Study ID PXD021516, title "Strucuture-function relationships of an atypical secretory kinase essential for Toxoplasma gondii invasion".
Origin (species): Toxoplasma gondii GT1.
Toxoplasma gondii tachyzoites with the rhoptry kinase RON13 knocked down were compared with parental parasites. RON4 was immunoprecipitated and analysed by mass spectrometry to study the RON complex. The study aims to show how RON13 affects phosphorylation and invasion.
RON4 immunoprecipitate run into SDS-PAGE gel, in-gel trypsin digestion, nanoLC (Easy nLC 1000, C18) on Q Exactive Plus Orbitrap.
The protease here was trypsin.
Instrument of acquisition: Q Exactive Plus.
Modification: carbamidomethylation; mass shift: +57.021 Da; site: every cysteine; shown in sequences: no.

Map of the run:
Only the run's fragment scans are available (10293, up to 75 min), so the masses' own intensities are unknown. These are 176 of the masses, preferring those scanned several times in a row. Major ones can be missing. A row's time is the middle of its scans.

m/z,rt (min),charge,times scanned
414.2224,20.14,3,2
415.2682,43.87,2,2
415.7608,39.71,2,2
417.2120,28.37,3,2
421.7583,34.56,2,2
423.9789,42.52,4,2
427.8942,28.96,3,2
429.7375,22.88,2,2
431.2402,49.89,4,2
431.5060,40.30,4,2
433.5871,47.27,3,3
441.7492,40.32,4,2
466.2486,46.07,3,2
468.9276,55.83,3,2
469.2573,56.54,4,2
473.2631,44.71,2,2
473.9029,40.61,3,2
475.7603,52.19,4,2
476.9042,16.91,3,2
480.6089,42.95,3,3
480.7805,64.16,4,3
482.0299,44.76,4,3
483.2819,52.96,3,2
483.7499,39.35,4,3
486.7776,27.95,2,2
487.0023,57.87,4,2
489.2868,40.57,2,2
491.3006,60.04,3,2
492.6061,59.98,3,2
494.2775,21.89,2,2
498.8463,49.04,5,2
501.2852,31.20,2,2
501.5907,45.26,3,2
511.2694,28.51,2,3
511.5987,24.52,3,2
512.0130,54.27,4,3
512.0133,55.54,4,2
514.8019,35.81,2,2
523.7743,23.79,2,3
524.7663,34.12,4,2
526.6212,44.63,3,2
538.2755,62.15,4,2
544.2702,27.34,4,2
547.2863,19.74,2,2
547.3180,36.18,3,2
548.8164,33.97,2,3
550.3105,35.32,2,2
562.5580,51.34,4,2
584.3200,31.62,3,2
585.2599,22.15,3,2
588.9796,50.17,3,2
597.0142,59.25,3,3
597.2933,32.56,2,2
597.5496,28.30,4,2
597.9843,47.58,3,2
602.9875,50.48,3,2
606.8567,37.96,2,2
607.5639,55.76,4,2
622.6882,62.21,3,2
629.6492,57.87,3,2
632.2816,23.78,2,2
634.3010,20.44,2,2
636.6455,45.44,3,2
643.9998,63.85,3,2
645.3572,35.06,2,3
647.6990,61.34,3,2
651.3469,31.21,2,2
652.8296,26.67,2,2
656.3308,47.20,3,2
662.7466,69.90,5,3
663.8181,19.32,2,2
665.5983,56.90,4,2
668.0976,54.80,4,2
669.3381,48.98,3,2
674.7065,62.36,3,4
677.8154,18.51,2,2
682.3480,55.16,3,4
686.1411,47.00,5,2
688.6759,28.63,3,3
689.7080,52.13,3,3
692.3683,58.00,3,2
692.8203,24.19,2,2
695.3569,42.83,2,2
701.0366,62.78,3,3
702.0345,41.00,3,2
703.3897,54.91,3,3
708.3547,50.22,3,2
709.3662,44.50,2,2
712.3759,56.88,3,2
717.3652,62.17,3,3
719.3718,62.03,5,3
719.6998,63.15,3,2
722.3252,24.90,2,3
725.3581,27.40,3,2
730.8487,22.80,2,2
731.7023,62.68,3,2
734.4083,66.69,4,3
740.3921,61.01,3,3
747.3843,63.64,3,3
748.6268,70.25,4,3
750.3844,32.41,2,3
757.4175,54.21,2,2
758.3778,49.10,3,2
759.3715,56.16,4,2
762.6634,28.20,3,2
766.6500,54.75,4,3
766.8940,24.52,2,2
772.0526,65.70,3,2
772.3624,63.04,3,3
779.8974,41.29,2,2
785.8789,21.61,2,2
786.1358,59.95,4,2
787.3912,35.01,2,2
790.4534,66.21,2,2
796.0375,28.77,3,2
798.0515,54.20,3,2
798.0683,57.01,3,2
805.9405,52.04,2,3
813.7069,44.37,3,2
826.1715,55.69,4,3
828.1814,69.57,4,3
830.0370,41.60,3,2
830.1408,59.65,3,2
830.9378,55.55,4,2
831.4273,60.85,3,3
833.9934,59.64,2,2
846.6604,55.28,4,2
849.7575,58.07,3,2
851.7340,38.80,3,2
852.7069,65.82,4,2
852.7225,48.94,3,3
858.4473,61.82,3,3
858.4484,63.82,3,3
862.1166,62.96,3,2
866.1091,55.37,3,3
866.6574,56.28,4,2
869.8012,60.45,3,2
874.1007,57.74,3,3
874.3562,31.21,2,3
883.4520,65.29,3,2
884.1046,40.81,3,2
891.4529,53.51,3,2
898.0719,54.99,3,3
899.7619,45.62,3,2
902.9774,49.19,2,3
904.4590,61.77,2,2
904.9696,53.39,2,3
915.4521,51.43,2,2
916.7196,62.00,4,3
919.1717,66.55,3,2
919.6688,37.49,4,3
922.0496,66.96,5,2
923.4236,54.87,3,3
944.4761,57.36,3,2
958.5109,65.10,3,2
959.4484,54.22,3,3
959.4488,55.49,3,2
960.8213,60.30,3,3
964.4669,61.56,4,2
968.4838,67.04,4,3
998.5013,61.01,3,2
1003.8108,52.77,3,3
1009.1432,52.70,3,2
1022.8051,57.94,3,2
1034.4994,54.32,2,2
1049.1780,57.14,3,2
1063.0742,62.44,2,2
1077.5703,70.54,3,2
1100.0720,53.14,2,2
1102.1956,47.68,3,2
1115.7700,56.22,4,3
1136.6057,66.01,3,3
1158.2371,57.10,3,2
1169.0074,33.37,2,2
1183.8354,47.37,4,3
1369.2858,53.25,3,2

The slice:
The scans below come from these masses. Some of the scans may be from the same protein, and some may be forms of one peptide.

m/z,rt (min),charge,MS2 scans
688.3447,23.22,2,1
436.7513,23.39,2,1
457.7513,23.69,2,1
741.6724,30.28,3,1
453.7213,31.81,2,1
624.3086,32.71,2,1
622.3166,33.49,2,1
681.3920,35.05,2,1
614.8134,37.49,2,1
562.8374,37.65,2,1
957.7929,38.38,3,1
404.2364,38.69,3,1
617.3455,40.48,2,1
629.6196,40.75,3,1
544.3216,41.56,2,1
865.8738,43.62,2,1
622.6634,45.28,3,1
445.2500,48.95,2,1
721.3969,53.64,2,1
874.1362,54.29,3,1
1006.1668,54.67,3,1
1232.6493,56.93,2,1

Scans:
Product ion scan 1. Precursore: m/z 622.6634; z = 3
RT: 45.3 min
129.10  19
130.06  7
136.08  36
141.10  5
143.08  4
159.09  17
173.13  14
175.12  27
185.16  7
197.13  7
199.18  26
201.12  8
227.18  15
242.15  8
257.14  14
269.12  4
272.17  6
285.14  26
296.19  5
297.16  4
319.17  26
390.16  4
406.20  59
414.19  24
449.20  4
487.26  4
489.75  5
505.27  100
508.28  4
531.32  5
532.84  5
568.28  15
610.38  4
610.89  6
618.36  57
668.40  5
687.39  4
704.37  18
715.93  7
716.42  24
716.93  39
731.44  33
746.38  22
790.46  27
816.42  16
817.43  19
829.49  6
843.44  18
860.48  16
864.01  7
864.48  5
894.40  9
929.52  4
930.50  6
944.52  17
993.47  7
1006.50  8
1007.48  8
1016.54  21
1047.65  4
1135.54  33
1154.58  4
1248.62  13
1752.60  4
Putative IDs: {"AAVGFKGDPYELIVSGSR": "99%"}
Identified fragments:
- 136.08: imm Y
- 143.08: b2
- 175.12: y1
- 199.18: int. LI-28
- 227.18: int. LI
- 242.15: b3
- 319.17: y3
- 390.16: int. PYE
- 406.20: y4
- 487.26: y5-18
- 505.27: y5
- 568.28: b11^2+
- 618.36: y6
- 731.44: y7
- 746.38: b8
- 843.44: b9
- 860.48: y8
- 1006.50: b10
- 1135.54: b11
- 1248.62: b12

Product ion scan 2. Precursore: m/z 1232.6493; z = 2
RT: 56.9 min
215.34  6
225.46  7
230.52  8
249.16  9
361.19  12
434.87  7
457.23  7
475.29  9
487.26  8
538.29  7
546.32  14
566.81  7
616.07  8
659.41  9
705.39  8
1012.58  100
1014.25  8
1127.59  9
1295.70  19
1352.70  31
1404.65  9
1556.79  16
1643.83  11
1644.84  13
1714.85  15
Putative IDs: {"YILNFVASGFGPADPQQLASLQK": "90%"}
Identified fragments:
- 249.16: a2
- 361.19: int. NFV
- 475.29: y4
- 487.26: b4-17
- 538.29: int. PQQLA
- 546.32: y5
- 659.41: y6
- 1012.58: y9
- 1127.59: y10
- 1295.70: y12
- 1352.70: y13
- 1556.79: y15
- 1643.83: y16
- 1644.84: y16 iso1
- 1714.85: y17

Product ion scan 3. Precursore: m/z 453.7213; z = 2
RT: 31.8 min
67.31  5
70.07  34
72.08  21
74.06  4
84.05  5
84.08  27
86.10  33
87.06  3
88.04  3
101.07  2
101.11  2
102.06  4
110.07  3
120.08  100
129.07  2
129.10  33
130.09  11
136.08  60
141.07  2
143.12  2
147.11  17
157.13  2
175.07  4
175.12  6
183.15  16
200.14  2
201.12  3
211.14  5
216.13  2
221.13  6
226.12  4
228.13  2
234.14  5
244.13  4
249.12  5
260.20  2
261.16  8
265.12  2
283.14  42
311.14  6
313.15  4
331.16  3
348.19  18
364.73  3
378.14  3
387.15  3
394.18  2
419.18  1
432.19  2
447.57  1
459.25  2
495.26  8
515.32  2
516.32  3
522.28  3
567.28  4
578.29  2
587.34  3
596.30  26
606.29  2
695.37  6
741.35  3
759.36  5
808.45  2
Putative IDs: {"FYTFSNK": "99%"}
Identified fragments:
- 74.06: imm T
- 84.08: imm K-17
- 87.06: imm N
- 101.11: imm K
- 120.08: imm F
- 129.10: y1-18
- 130.09: y1-17
- 136.08: imm Y
- 147.11: y1
- 221.13: int. TF-28
- 244.13: y2-17
- 249.12: int. TF
- 261.16: y2
- 265.12: int. YT
- 283.14: a2
- 311.14: b2
- 331.16: y3-17
- 348.19: y3
- 394.18: b3-18
- 495.26: y4
- 578.29: y5-18
- 596.30: y5
- 741.35: y6-18
- 759.36: y6

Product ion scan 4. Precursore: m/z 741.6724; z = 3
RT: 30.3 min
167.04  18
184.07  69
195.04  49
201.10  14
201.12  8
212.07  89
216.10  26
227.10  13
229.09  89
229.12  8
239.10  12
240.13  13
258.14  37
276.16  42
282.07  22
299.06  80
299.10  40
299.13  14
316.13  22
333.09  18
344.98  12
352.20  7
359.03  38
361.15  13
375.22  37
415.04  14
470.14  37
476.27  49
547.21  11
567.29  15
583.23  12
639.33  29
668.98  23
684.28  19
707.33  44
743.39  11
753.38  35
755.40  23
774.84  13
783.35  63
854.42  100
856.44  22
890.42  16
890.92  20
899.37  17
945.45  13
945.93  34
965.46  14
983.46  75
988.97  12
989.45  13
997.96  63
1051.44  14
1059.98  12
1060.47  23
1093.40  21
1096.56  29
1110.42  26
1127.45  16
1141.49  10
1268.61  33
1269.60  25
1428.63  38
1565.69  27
Putative IDs: {"NNSQTIHCGDIETNYTVEK": "99%"}
Identified fragments:
- 201.10: a2
- 201.12: int. TV
- 212.07: b2-17
- 216.10: int. SQ
- 229.09: b2
- 258.14: y2-18
- 276.16: y2
- 299.10: b3-17
- 316.13: b3
- 333.09: int. CGD
- 352.20: int. TIH
- 375.22: y3
- 470.14: int. HCGD
- 476.27: y4
- 639.33: y5
- 753.38: y6
- 774.84: y13-17^2+
- 783.35: y13^2+
- 854.42: y7
- 890.42: y15^2+
- 890.92: y15^2+ iso1
- 945.45: y16-18^2+
- 945.93: y16-17^2+
- 965.46: y8-18
- 983.46: y8
- 989.45: y17-17^2+
- 997.96: y17^2+
- 1096.56: y9
- 1110.42: b10-17
- 1127.45: b10
- 1268.61: y11
- 1428.63: y12
- 1565.69: y13

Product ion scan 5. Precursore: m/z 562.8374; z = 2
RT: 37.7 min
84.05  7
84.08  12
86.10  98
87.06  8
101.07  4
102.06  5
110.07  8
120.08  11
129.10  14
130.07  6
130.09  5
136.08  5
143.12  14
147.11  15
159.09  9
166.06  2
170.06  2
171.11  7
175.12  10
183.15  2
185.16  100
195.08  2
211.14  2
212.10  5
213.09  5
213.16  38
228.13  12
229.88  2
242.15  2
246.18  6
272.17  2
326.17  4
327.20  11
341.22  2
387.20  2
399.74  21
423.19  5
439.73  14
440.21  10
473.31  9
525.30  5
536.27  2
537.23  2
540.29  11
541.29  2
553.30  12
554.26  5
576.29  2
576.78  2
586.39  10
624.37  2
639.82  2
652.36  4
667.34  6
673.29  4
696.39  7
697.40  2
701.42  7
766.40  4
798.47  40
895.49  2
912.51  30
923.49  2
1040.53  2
Putative IDs: {"VINPDINLVK": "99%"}
Identified fragments:
- 84.08: imm K-17
- 86.10: imm L/I
- 87.06: imm N
- 129.10: y1-18
- 130.09: y1-17
- 147.11: y1
- 185.16: a2
- 212.10: int. NP
- 213.09: int. PD
- 213.16: b2
- 228.13: int. IN
- 246.18: y2
- 326.17: int. PDI
- 327.20: b3
- 341.22: int. INL
- 399.74: y7^2+
- 440.21: int. INPD
- 473.31: y4
- 553.30: int. PDINL
- 586.39: y5
- 624.37: a6
- 652.36: b6
- 701.42: y6
- 798.47: y7
- 895.49: y8-17
- 912.51: y8

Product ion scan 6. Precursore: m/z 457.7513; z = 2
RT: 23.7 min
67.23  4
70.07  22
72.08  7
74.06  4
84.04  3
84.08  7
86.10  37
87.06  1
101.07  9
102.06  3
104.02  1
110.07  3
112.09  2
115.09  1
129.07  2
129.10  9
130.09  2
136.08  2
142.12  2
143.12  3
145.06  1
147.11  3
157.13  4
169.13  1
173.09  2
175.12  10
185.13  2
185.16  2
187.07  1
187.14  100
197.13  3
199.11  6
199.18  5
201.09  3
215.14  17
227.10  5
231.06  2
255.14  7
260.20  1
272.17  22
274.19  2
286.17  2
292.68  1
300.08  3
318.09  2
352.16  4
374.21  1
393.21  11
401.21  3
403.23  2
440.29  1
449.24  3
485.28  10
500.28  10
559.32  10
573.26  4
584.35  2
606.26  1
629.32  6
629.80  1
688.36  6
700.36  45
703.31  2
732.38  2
Putative IDs: {"TIAEVEPR": "99%"}
Identified fragments:
- 70.07: imm P
- 72.08: imm V
- 74.06: a1
- 84.04: imm E-18
- 86.10: imm L/I
- 102.06: imm E
- 112.09: imm R-17
- 157.13: int. IA-28
- 173.09: int. AE-28
- 175.12: y1
- 185.13: int. IA
- 187.14: a2
- 197.13: b2-18
- 199.11: int. EP-28
- 201.09: int. AE
- 215.14: b2
- 227.10: int. EP
- 255.14: y2-17
- 272.17: y2
- 286.17: b3
- 401.21: y3
- 500.28: y4
- 629.32: y5
- 700.36: y6

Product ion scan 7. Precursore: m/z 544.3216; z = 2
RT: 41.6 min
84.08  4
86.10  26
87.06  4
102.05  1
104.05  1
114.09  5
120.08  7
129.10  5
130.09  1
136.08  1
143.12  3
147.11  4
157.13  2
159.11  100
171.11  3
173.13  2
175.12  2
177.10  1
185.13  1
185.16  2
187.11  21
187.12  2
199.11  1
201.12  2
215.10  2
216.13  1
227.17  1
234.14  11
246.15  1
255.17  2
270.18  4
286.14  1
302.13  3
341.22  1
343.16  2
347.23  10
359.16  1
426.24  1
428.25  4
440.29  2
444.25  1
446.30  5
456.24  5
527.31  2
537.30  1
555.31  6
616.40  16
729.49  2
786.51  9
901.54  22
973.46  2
Putative IDs: {"SVDGLGLVISK": "99%"}
Identified fragments:
- 84.08: imm K-17
- 86.10: imm L/I
- 129.10: y1-18
- 130.09: y1-17
- 143.12: int. GL-28
- 147.11: y1
- 159.11: a2
- 171.11: int. GL
- 173.13: int. IS-28
- 187.11: b2
- 201.12: int. IS
- 215.10: int. VD
- 216.13: y2-18
- 234.14: y2
- 270.18: int. GLV
- 286.14: int. DGL
- 302.13: b3
- 341.22: int. GLGL
- 343.16: int. DGLG
- 347.23: y3
- 359.16: b4
- 446.30: y4
- 616.40: y6
- 729.49: y7
- 786.51: y8
- 901.54: y9

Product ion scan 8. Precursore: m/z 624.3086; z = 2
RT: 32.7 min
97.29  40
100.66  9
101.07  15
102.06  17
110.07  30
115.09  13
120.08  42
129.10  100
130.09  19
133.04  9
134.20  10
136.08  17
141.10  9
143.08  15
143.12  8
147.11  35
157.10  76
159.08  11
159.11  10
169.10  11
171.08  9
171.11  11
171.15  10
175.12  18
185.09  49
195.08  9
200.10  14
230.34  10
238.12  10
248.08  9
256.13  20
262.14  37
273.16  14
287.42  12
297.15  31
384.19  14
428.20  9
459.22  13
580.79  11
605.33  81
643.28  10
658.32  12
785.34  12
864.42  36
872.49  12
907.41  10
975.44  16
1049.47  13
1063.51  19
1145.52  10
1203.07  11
Putative IDs: {"SPAQMQPFVDK": "99%"}
Identified fragments:
- 101.07: imm Q
- 120.08: imm F
- 129.10: y1-18
- 130.09: y1-17
- 141.10: int. PA-28
- 147.11: y1
- 157.10: a2
- 169.10: int. PA
- 185.09: b2
- 200.10: int. AQ
- 238.12: b3-18
- 256.13: b3
- 262.14: y2
- 297.15: int. PAQ
- 384.19: b4
- 428.20: int. PAQM
- 459.22: int. PFVD
- 580.79: y10^2+
- 605.33: y5
- 643.28: b6
- 864.42: y7
- 1063.51: y9

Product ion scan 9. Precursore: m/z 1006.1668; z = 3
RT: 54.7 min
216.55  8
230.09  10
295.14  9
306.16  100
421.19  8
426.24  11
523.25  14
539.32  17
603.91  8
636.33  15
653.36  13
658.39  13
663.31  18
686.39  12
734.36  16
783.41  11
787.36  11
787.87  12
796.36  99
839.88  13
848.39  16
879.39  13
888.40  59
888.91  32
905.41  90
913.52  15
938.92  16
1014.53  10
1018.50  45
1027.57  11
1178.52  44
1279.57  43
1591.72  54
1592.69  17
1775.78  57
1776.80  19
Putative IDs: {"INPGTGIIFNITPSPGGTTCLGNAELDMR": "99%"}
Identified fragments:
- 306.16: y2
- 421.19: y3
- 426.24: int. NITP
- 523.25: b6-17
- 539.32: int. PGTGII
- 636.33: b7-17
- 653.36: b7
- 663.31: y5
- 734.36: y6
- 787.36: y15-18^2+
- 787.87: y15-18^2+ iso1
- 796.36: y15^2+
- 839.88: y16^2+
- 848.39: y7
- 879.39: y17-18^2+
- 888.40: y17^2+
- 905.41: y8
- 913.52: b9
- 938.92: y18^2+
- 1018.50: y9
- 1027.57: b10
- 1178.52: y10
- 1279.57: y11
- 1591.72: y15
- 1775.78: y17

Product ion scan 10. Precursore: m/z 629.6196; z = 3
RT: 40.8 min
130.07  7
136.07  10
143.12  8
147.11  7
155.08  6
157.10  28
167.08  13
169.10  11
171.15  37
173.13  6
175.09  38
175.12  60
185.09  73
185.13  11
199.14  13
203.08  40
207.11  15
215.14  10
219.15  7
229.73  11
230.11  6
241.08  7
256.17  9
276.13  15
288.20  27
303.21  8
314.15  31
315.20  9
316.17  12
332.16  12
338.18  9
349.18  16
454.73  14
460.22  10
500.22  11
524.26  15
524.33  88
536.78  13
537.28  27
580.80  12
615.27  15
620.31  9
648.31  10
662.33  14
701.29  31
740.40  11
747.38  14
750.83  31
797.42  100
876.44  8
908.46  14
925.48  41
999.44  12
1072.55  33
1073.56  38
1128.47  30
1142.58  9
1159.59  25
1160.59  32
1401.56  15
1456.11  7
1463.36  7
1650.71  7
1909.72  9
Putative IDs: {"MALAVGDTECEFMEKR": "99%"}
Identified fragments:
- 175.09: a2
- 175.12: y1
- 203.08: b2
- 256.17: int. ALA
- 303.21: y2
- 316.17: b3
- 500.22: y7^2+
- 615.27: y9^2+
- 701.29: y11^2+
- 750.83: y12^2+
- 999.44: y7
- 1128.47: y8

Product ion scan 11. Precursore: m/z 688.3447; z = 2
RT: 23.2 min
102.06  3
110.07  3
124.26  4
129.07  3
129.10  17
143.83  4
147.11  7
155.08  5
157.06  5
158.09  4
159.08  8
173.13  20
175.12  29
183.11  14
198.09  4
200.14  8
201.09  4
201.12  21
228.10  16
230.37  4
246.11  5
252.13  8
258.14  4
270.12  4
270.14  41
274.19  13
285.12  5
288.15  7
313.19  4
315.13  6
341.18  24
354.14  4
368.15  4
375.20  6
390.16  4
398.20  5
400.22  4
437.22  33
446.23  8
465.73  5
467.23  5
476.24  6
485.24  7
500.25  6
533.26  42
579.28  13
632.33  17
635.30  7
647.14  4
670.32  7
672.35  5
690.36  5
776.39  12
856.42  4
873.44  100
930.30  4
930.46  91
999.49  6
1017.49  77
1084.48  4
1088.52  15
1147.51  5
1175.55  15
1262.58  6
Putative IDs: {"LSSASGPSGVSAAER": "99%"}
Identified fragments:
- 155.08: int. GP
- 158.09: y1-17
- 159.08: int. SA
- 173.13: a2
- 175.12: y1
- 183.11: b2-18
- 201.09: int. AE
- 201.12: b2
- 228.10: int. SSA-18
- 246.11: int. SSA
- 258.14: int. VSA
- 270.14: b3-18
- 288.15: b3
- 341.18: b4-18
- 375.20: y3
- 437.22: y9^2+
- 465.73: y10^2+
- 485.24: b6-18
- 500.25: y11-18^2+
- 533.26: y5
- 579.28: y13-18^2+
- 632.33: y6
- 776.39: y8
- 856.42: y9-17
- 873.44: y9
- 930.46: b11
- 999.49: y11-18
- 1017.49: y11
- 1088.52: y12
- 1175.55: y13
- 1262.58: y14

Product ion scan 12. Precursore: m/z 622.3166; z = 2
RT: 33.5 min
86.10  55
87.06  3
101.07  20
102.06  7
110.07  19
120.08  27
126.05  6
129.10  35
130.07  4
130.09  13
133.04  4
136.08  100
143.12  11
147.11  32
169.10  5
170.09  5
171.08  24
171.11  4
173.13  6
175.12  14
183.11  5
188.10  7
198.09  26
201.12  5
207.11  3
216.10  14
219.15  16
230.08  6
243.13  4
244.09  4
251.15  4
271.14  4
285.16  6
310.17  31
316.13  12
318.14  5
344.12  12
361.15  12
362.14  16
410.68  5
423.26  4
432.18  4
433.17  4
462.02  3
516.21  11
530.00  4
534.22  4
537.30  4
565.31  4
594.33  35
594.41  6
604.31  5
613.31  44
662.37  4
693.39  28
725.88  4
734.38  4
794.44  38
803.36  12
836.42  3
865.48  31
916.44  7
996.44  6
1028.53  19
Putative IDs: {"QSYATVGNLYK": "90%"}
Identified fragments:
- 86.10: imm L/I
- 87.06: imm N
- 101.07: a1
- 129.10: y1-18
- 130.09: y1-17
- 136.08: imm Y
- 147.11: y1
- 173.13: int. TV-28
- 183.11: int. TV-18
- 188.10: a2
- 198.09: b2-18
- 201.12: int. TV
- 216.10: b2
- 271.14: int. VGN
- 285.16: int. GNL
- 310.17: y2
- 361.15: b3-18
- 362.14: b3-17
- 423.26: y3
- 432.18: b4-18
- 433.17: b4-17
- 534.22: b5-17
- 537.30: y4
- 594.33: y5
- 613.31: p-18^2+
- 693.39: y6
- 794.44: y7
- 803.36: b8-18
- 865.48: y8
- 916.44: b9-18
- 1028.53: y9

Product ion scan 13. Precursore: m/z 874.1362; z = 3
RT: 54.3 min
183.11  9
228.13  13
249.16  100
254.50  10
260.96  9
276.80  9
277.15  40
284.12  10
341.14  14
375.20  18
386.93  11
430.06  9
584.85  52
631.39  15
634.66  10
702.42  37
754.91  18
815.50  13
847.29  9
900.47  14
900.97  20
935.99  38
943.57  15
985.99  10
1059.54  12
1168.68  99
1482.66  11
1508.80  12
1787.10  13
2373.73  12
Relative to scan 2, the neutral mass is about 156.10 Da heavier. Moved by the same mass: that scan's y4 to 631.39 (y5 here), y5 to 702.42 (y6 here), y6 to 815.50 (y7 here), y9 to 1168.68 (y10 here), y13 to 1508.80 (y14 here).
Putative IDs: {"YILNFVASGFGPADPQQLASLQKR": "90%"}
Identified fragments:
- 228.13: int. LN
- 249.16: a2
- 277.15: b2
- 284.12: int. PAD
- 341.14: int. DPQ
- 375.20: int. LNF
- 584.85: y10^2+
- 631.39: y5
- 702.42: y6
- 754.91: y14^2+
- 815.50: y7
- 900.47: y17^2+
- 900.97: y17^2+ iso1
- 935.99: y18^2+
- 943.57: y8
- 1168.68: y10
- 1508.80: y14

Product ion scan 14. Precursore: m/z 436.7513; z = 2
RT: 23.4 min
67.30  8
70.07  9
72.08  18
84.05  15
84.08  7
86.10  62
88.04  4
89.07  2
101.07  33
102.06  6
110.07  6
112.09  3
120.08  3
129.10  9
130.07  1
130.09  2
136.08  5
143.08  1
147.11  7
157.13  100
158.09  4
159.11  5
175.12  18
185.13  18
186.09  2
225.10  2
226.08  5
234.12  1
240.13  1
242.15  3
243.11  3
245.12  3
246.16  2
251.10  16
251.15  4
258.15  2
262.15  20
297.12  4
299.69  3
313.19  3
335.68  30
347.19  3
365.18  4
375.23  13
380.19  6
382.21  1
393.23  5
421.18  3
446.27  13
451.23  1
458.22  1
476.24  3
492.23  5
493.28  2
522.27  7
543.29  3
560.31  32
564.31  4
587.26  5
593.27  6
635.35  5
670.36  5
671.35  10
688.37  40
Putative IDs: {"AIQNALSR": "99%"}
Identified fragments:
- 84.05: imm Q-17
- 86.10: imm L/I
- 101.07: imm Q
- 112.09: imm R-17
- 157.13: a2
- 158.09: y1-17
- 175.12: y1
- 185.13: b2
- 186.09: int. NA
- 242.15: int. IQ
- 243.11: int. QN
- 245.12: y2-17
- 262.15: y2
- 313.19: b3
- 335.68: y6-18^2+
- 375.23: y3
- 446.27: y4
- 543.29: y5-17
- 560.31: y5
- 670.36: y6-18
- 671.35: y6-17
- 688.37: y6
Probable co-eluting peptide: LHELAAAQEAEK (3+, m/z 437.23): y1 147.11, b2 251.15, y3 347.19, b3 380.19, y4 476.24, b4 493.28, b5 564.31, b6 635.35

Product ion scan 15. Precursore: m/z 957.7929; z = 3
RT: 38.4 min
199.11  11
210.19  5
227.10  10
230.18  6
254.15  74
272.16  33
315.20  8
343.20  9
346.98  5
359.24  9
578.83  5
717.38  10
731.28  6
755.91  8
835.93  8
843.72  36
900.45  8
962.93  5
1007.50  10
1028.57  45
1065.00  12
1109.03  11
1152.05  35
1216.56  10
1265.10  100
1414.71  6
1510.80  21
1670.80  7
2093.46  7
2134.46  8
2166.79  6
Putative IDs: {"ASLAPESSDVDECPAGEKPTLTAADIAR": "90%"}
Identified fragments:
- 199.11: int. PT
- 227.10: int. PE
- 254.15: b3-18
- 272.16: b3
- 315.20: a4
- 343.20: b4
- 359.24: y3
- 578.83: y11^2+
- 717.38: y7
- 755.91: y15^2+
- 835.93: y16^2+
- 900.45: y17^2+
- 1007.50: y19^2+
- 1028.57: y10
- 1065.00: y20^2+
- 1152.05: y22^2+
- 1216.56: y23^2+
- 1265.10: y24^2+
- 1510.80: y15

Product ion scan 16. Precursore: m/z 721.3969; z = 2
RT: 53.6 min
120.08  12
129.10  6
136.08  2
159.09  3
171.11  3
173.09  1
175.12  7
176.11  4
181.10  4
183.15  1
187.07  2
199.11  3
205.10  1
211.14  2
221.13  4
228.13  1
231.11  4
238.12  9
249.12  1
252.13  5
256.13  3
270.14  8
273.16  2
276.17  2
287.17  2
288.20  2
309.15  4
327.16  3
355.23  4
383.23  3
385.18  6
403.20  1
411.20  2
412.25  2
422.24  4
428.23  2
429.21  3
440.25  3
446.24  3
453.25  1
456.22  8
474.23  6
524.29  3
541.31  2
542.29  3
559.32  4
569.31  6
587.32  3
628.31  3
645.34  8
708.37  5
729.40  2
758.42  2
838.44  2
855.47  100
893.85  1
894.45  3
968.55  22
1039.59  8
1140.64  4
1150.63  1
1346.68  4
Putative IDs: {"FGPTALPLPMLER": "99%"}
Identified fragments:
- 120.08: imm F
- 171.11: int. PT-28
- 173.09: int. TA
- 175.12: y1
- 181.10: int. PT-18
- 183.15: int. LP-28
- 199.11: int. PT
- 205.10: b2
- 211.14: int. LP
- 238.12: int. GPT-18
- 252.13: int. PTA-18
- 256.13: int. GPT
- 270.14: int. PTA
- 327.16: int. GPTA
- 383.23: int. PTAL
- 385.18: b4-18
- 403.20: b4
- 446.24: a5
- 456.22: b5-18
- 474.23: b5
- 559.32: a6
- 569.31: b6-18
- 587.32: b6
- 628.31: y5-17
- 645.34: y5
- 758.42: y6
- 838.44: y7-17
- 855.47: y7
- 968.55: y8
- 1039.59: y9
- 1140.64: y10

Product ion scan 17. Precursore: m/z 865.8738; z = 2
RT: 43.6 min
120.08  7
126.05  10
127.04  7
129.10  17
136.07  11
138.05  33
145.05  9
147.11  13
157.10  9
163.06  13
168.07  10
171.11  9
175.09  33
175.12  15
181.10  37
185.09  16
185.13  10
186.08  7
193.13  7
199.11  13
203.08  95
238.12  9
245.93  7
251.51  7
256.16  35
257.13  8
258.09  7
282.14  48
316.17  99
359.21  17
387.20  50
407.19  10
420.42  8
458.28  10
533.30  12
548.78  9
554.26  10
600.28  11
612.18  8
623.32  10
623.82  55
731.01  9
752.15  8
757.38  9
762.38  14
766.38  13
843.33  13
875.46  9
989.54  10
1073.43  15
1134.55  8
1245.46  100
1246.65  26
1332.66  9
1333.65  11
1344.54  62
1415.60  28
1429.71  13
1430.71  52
Against scan 10, this peptide measures about 156.10 Da lighter. Recurring here: that scan's b2 and b3. Moved by the same mass: that scan's y2 to 147.11 (y1 here), y7 to 843.33 (y6 here).
Putative IDs: {"MALAVGDTECEFMEK": "99%"}
Identified fragments:
- 120.08: imm F
- 129.10: y1-18
- 147.11: y1
- 157.10: int. VG
- 171.11: int. AV
- 175.09: a2
- 185.13: int. AL
- 203.08: b2
- 256.16: int. ALA
- 316.17: b3
- 359.21: a4
- 387.20: b4
- 407.19: y3
- 554.26: y4
- 843.33: y6
- 1073.43: y8
- 1245.46: y10
- 1344.54: y11

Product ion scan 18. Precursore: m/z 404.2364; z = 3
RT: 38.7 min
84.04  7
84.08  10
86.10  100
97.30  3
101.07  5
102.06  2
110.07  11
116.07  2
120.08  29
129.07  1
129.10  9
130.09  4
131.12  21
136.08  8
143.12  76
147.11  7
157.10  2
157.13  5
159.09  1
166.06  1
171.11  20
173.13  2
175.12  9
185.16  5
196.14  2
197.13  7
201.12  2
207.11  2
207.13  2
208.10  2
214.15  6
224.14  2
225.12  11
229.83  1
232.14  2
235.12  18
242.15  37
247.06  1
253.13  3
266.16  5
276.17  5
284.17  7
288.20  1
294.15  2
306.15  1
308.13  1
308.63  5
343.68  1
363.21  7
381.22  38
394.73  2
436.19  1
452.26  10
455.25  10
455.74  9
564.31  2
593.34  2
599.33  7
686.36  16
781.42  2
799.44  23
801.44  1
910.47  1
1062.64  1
Putative IDs: {"AVLQLSFAPHK": "99%"}
Identified fragments:
- 84.04: imm Q-17
- 84.08: imm K-17
- 86.10: imm L/I
- 101.07: imm Q
- 110.07: imm H
- 120.08: imm F
- 129.10: y1-18
- 130.09: y1-17
- 143.12: a2
- 147.11: y1
- 171.11: b2
- 173.13: int. LS-28
- 201.12: int. LS
- 214.15: int. LQ-28
- 235.12: int. PH
- 242.15: int. LQ
- 266.16: y2-18
- 284.17: y2
- 306.15: int. SFA
- 343.68: y6^2+
- 363.21: y3-18
- 381.22: y3
- 452.26: y4
- 455.25: y8-18^2+
- 455.74: y8-17^2+
- 599.33: y5
- 686.36: y6
- 799.44: y7
- 910.47: y8-17

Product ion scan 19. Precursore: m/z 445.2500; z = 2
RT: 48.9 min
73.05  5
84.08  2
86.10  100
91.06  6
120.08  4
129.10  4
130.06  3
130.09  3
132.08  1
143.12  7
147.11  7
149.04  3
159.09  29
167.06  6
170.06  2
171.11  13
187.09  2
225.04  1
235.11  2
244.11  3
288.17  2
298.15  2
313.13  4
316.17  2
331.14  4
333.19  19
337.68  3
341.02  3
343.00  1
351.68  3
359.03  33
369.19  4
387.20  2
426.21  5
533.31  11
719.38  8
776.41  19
Putative IDs: {"LGWSLWK": "99%"}
Identified fragments:
- 84.08: imm K-17
- 86.10: imm L/I
- 129.10: y1-18
- 130.09: y1-17
- 143.12: a2
- 147.11: y1
- 159.09: imm W
- 171.11: b2
- 244.11: int. GW
- 313.13: int. GWS-18
- 316.17: y2-17
- 331.14: int. GWS
- 333.19: y2
- 351.68: y5-17^2+
- 369.19: int. WSL-18
- 387.20: int. WSL
- 426.21: b4-18
- 533.31: y4
- 719.38: y5
- 776.41: y6

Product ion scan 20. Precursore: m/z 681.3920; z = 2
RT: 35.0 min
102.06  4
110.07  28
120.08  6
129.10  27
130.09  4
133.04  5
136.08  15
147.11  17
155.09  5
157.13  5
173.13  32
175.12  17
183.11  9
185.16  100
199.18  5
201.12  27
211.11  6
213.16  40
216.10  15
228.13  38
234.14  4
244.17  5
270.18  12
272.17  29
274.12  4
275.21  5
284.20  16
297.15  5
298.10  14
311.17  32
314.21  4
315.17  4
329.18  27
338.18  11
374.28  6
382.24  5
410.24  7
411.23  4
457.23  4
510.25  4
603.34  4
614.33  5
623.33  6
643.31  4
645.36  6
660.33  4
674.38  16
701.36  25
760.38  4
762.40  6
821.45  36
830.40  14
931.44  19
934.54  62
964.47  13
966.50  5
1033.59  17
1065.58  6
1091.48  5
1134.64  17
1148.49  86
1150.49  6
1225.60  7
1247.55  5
Putative IDs: {"LNTVLFANDVKK": "99%"}
Identified fragments:
- 120.08: imm F
- 129.10: y1-18
- 130.09: y1-17
- 147.11: y1
- 211.11: b2-17
- 228.13: b2
- 275.21: y2
- 311.17: b3-18
- 314.21: int. TVL
- 329.18: b3
- 374.28: y3
- 410.24: b4-18
- 411.23: y7^2+
- 603.34: y5
- 674.38: y6
- 821.45: y7
- 934.54: y8
- 1033.59: y9
- 1134.64: y10

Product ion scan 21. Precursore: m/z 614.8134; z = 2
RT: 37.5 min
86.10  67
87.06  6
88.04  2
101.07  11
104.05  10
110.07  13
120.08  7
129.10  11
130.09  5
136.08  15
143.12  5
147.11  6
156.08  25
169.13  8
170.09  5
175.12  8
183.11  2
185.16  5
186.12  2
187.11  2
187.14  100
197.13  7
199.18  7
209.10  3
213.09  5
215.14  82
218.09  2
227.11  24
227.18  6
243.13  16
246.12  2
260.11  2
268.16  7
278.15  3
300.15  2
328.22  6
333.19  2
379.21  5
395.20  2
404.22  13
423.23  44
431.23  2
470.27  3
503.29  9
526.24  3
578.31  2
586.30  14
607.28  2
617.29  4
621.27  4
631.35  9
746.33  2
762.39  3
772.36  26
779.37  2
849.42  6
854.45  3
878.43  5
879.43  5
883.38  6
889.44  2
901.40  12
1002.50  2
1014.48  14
Putative IDs: {"TLLEGEYPVAH": "99%"}
Identified fragments:
- 86.10: imm L/I
- 110.07: imm H
- 136.08: imm Y
- 156.08: y1
- 187.14: a2
- 197.13: b2-18
- 199.18: int. LL-28
- 209.10: y2-18
- 215.14: b2
- 227.11: y2
- 227.18: int. LL
- 243.13: int. LE
- 268.16: int. PVA
- 300.15: int. LEG
- 328.22: b3
- 423.23: y4
- 431.23: int. YPVA
- 586.30: y5
- 772.36: y7
- 883.38: y8-18
- 901.40: y8
- 1002.50: b9
- 1014.48: y9

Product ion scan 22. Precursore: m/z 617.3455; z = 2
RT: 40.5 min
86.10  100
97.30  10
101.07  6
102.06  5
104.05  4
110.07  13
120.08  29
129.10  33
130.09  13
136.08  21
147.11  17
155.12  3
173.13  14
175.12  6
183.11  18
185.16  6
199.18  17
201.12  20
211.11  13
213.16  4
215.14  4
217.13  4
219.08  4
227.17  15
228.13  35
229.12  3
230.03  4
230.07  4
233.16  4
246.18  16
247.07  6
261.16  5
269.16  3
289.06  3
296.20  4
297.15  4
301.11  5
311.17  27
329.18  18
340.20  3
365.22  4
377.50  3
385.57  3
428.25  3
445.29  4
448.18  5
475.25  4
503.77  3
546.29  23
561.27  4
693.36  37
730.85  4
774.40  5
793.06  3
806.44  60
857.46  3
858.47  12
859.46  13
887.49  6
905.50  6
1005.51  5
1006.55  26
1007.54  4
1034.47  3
Compared with scan 20, this peptide measures about 128.09 Da lighter. Shared peaks include that scan's b2, b3 and y1. Shifted by that mass: that scan's y3 to 246.18 (y2 here), y5 to 475.25 (y4 here), y6 to 546.29 (y5 here), y7 to 693.36 (y6 here), y8 to 806.44 (y7 here).
Putative IDs: {"LNTVLFANDVK": "99%"}
Identified fragments:
- 86.10: imm L/I
- 120.08: imm F
- 129.10: y1-18
- 130.09: y1-17
- 147.11: y1
- 173.13: int. TV-28
- 183.11: int. TV-18
- 185.16: int. VL-28
- 201.12: int. TV
- 211.11: b2-17
- 213.16: int. VL
- 228.13: b2
- 230.07: int. ND
- 233.16: int. LF-28
- 246.18: y2
- 261.16: int. LF
- 301.11: int. AND
- 311.17: b3-18
- 329.18: b3
- 428.25: b4
- 448.18: int. FAND
- 475.25: y4
- 546.29: y5
- 693.36: y6
- 806.44: y7
- 887.49: y8-18
- 905.50: y8
- 1006.55: y9

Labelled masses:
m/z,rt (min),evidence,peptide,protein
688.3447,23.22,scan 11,LSSASGPSGVSAAER,PUB domain-containing protein (S7VS99)
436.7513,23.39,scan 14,AIQNALSR,poly(ADP-ribose) glycohydrolase (S7W2K3)
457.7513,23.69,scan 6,TIAEVEPR,FAD Malate-dehydrogenase (MDH-FAD) (S7VY67)
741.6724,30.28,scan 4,NNSQTIHCGDIETNYTVEK,FAD Malate-dehydrogenase (MDH-FAD) (S7VY67)
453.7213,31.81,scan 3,FYTFSNK,poly(ADP-ribose) glycohydrolase (S7W2K3)
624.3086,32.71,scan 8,SPAQMQPFVDK,PUB domain-containing protein (S7VS99)
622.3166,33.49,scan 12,QSYATVGNLYK,poly(ADP-ribose) glycohydrolase (S7W2K3)
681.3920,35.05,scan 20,LNTVLFANDVKK,FAD Malate-dehydrogenase (MDH-FAD) (S7VY67)
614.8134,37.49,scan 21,TLLEGEYPVAH,FAD Malate-dehydrogenase (MDH-FAD) (S7VY67)
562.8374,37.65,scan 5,VINPDINLVK,FAD Malate-dehydrogenase (MDH-FAD) (S7VY67)
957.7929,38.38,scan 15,ASLAPESSDVDECPAGEKPTLTAADIAR,PUB domain-containing protein (S7VS99)
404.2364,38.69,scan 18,AVLQLSFAPHK,PUB domain-containing protein (S7VS99)
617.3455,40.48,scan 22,LNTVLFANDVK,FAD Malate-dehydrogenase (MDH-FAD) (S7VY67)
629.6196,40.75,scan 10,MALAVGDTECEFMEKR,FAD Malate-dehydrogenase (MDH-FAD) (S7VY67)
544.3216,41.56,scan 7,SVDGLGLVISK,poly(ADP-ribose) glycohydrolase (S7W2K3)
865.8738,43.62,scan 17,MALAVGDTECEFMEK,FAD Malate-dehydrogenase (MDH-FAD) (S7VY67)
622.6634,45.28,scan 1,AAVGFKGDPYELIVSGSR,poly(ADP-ribose) glycohydrolase (S7W2K3)
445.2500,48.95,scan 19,LGWSLWK,poly(ADP-ribose) glycohydrolase (S7W2K3)
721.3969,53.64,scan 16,FGPTALPLPMLER,FAD Malate-dehydrogenase (MDH-FAD) (S7VY67)
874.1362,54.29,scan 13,YILNFVASGFGPADPQQLASLQKR,poly(ADP-ribose) glycohydrolase (S7W2K3)
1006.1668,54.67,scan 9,INPGTGIIFNITPSPGGTTCLGNAELDMR,FAD Malate-dehydrogenase (MDH-FAD) (S7VY67)
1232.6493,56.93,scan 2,YILNFVASGFGPADPQQLASLQK,poly(ADP-ribose) glycohydrolase (S7W2K3)

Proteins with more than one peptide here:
- Scans 1, 2, 3, 7, 12, 13, 14 and 19: 8 peptides of poly(ADP-ribose) glycohydrolase (TGGT1_280380, S7W2K3). These scans cover residues 62-85, 444-461, 498-515, 518-536 and 541-547 of its 553 residues.
- Scans 4, 5, 6, 9, 10, 16, 17, 20, 21 and 22: 10 peptides of FAD Malate-dehydrogenase (MDH-FAD) (TGGT1_288500, S7VY67). These scans cover residues 147-165, 198-213, 231-238, 386-398, 410-419, 445-456, 494-522 and 540-550 of its 550 residues.
- Scans 8, 11, 15 and 18: 4 peptides of PUB domain-containing protein (TGGT1_209100, S7VS99). These scans cover residues 26-36, 358-385, 426-436 and 583-597 of its 620 residues.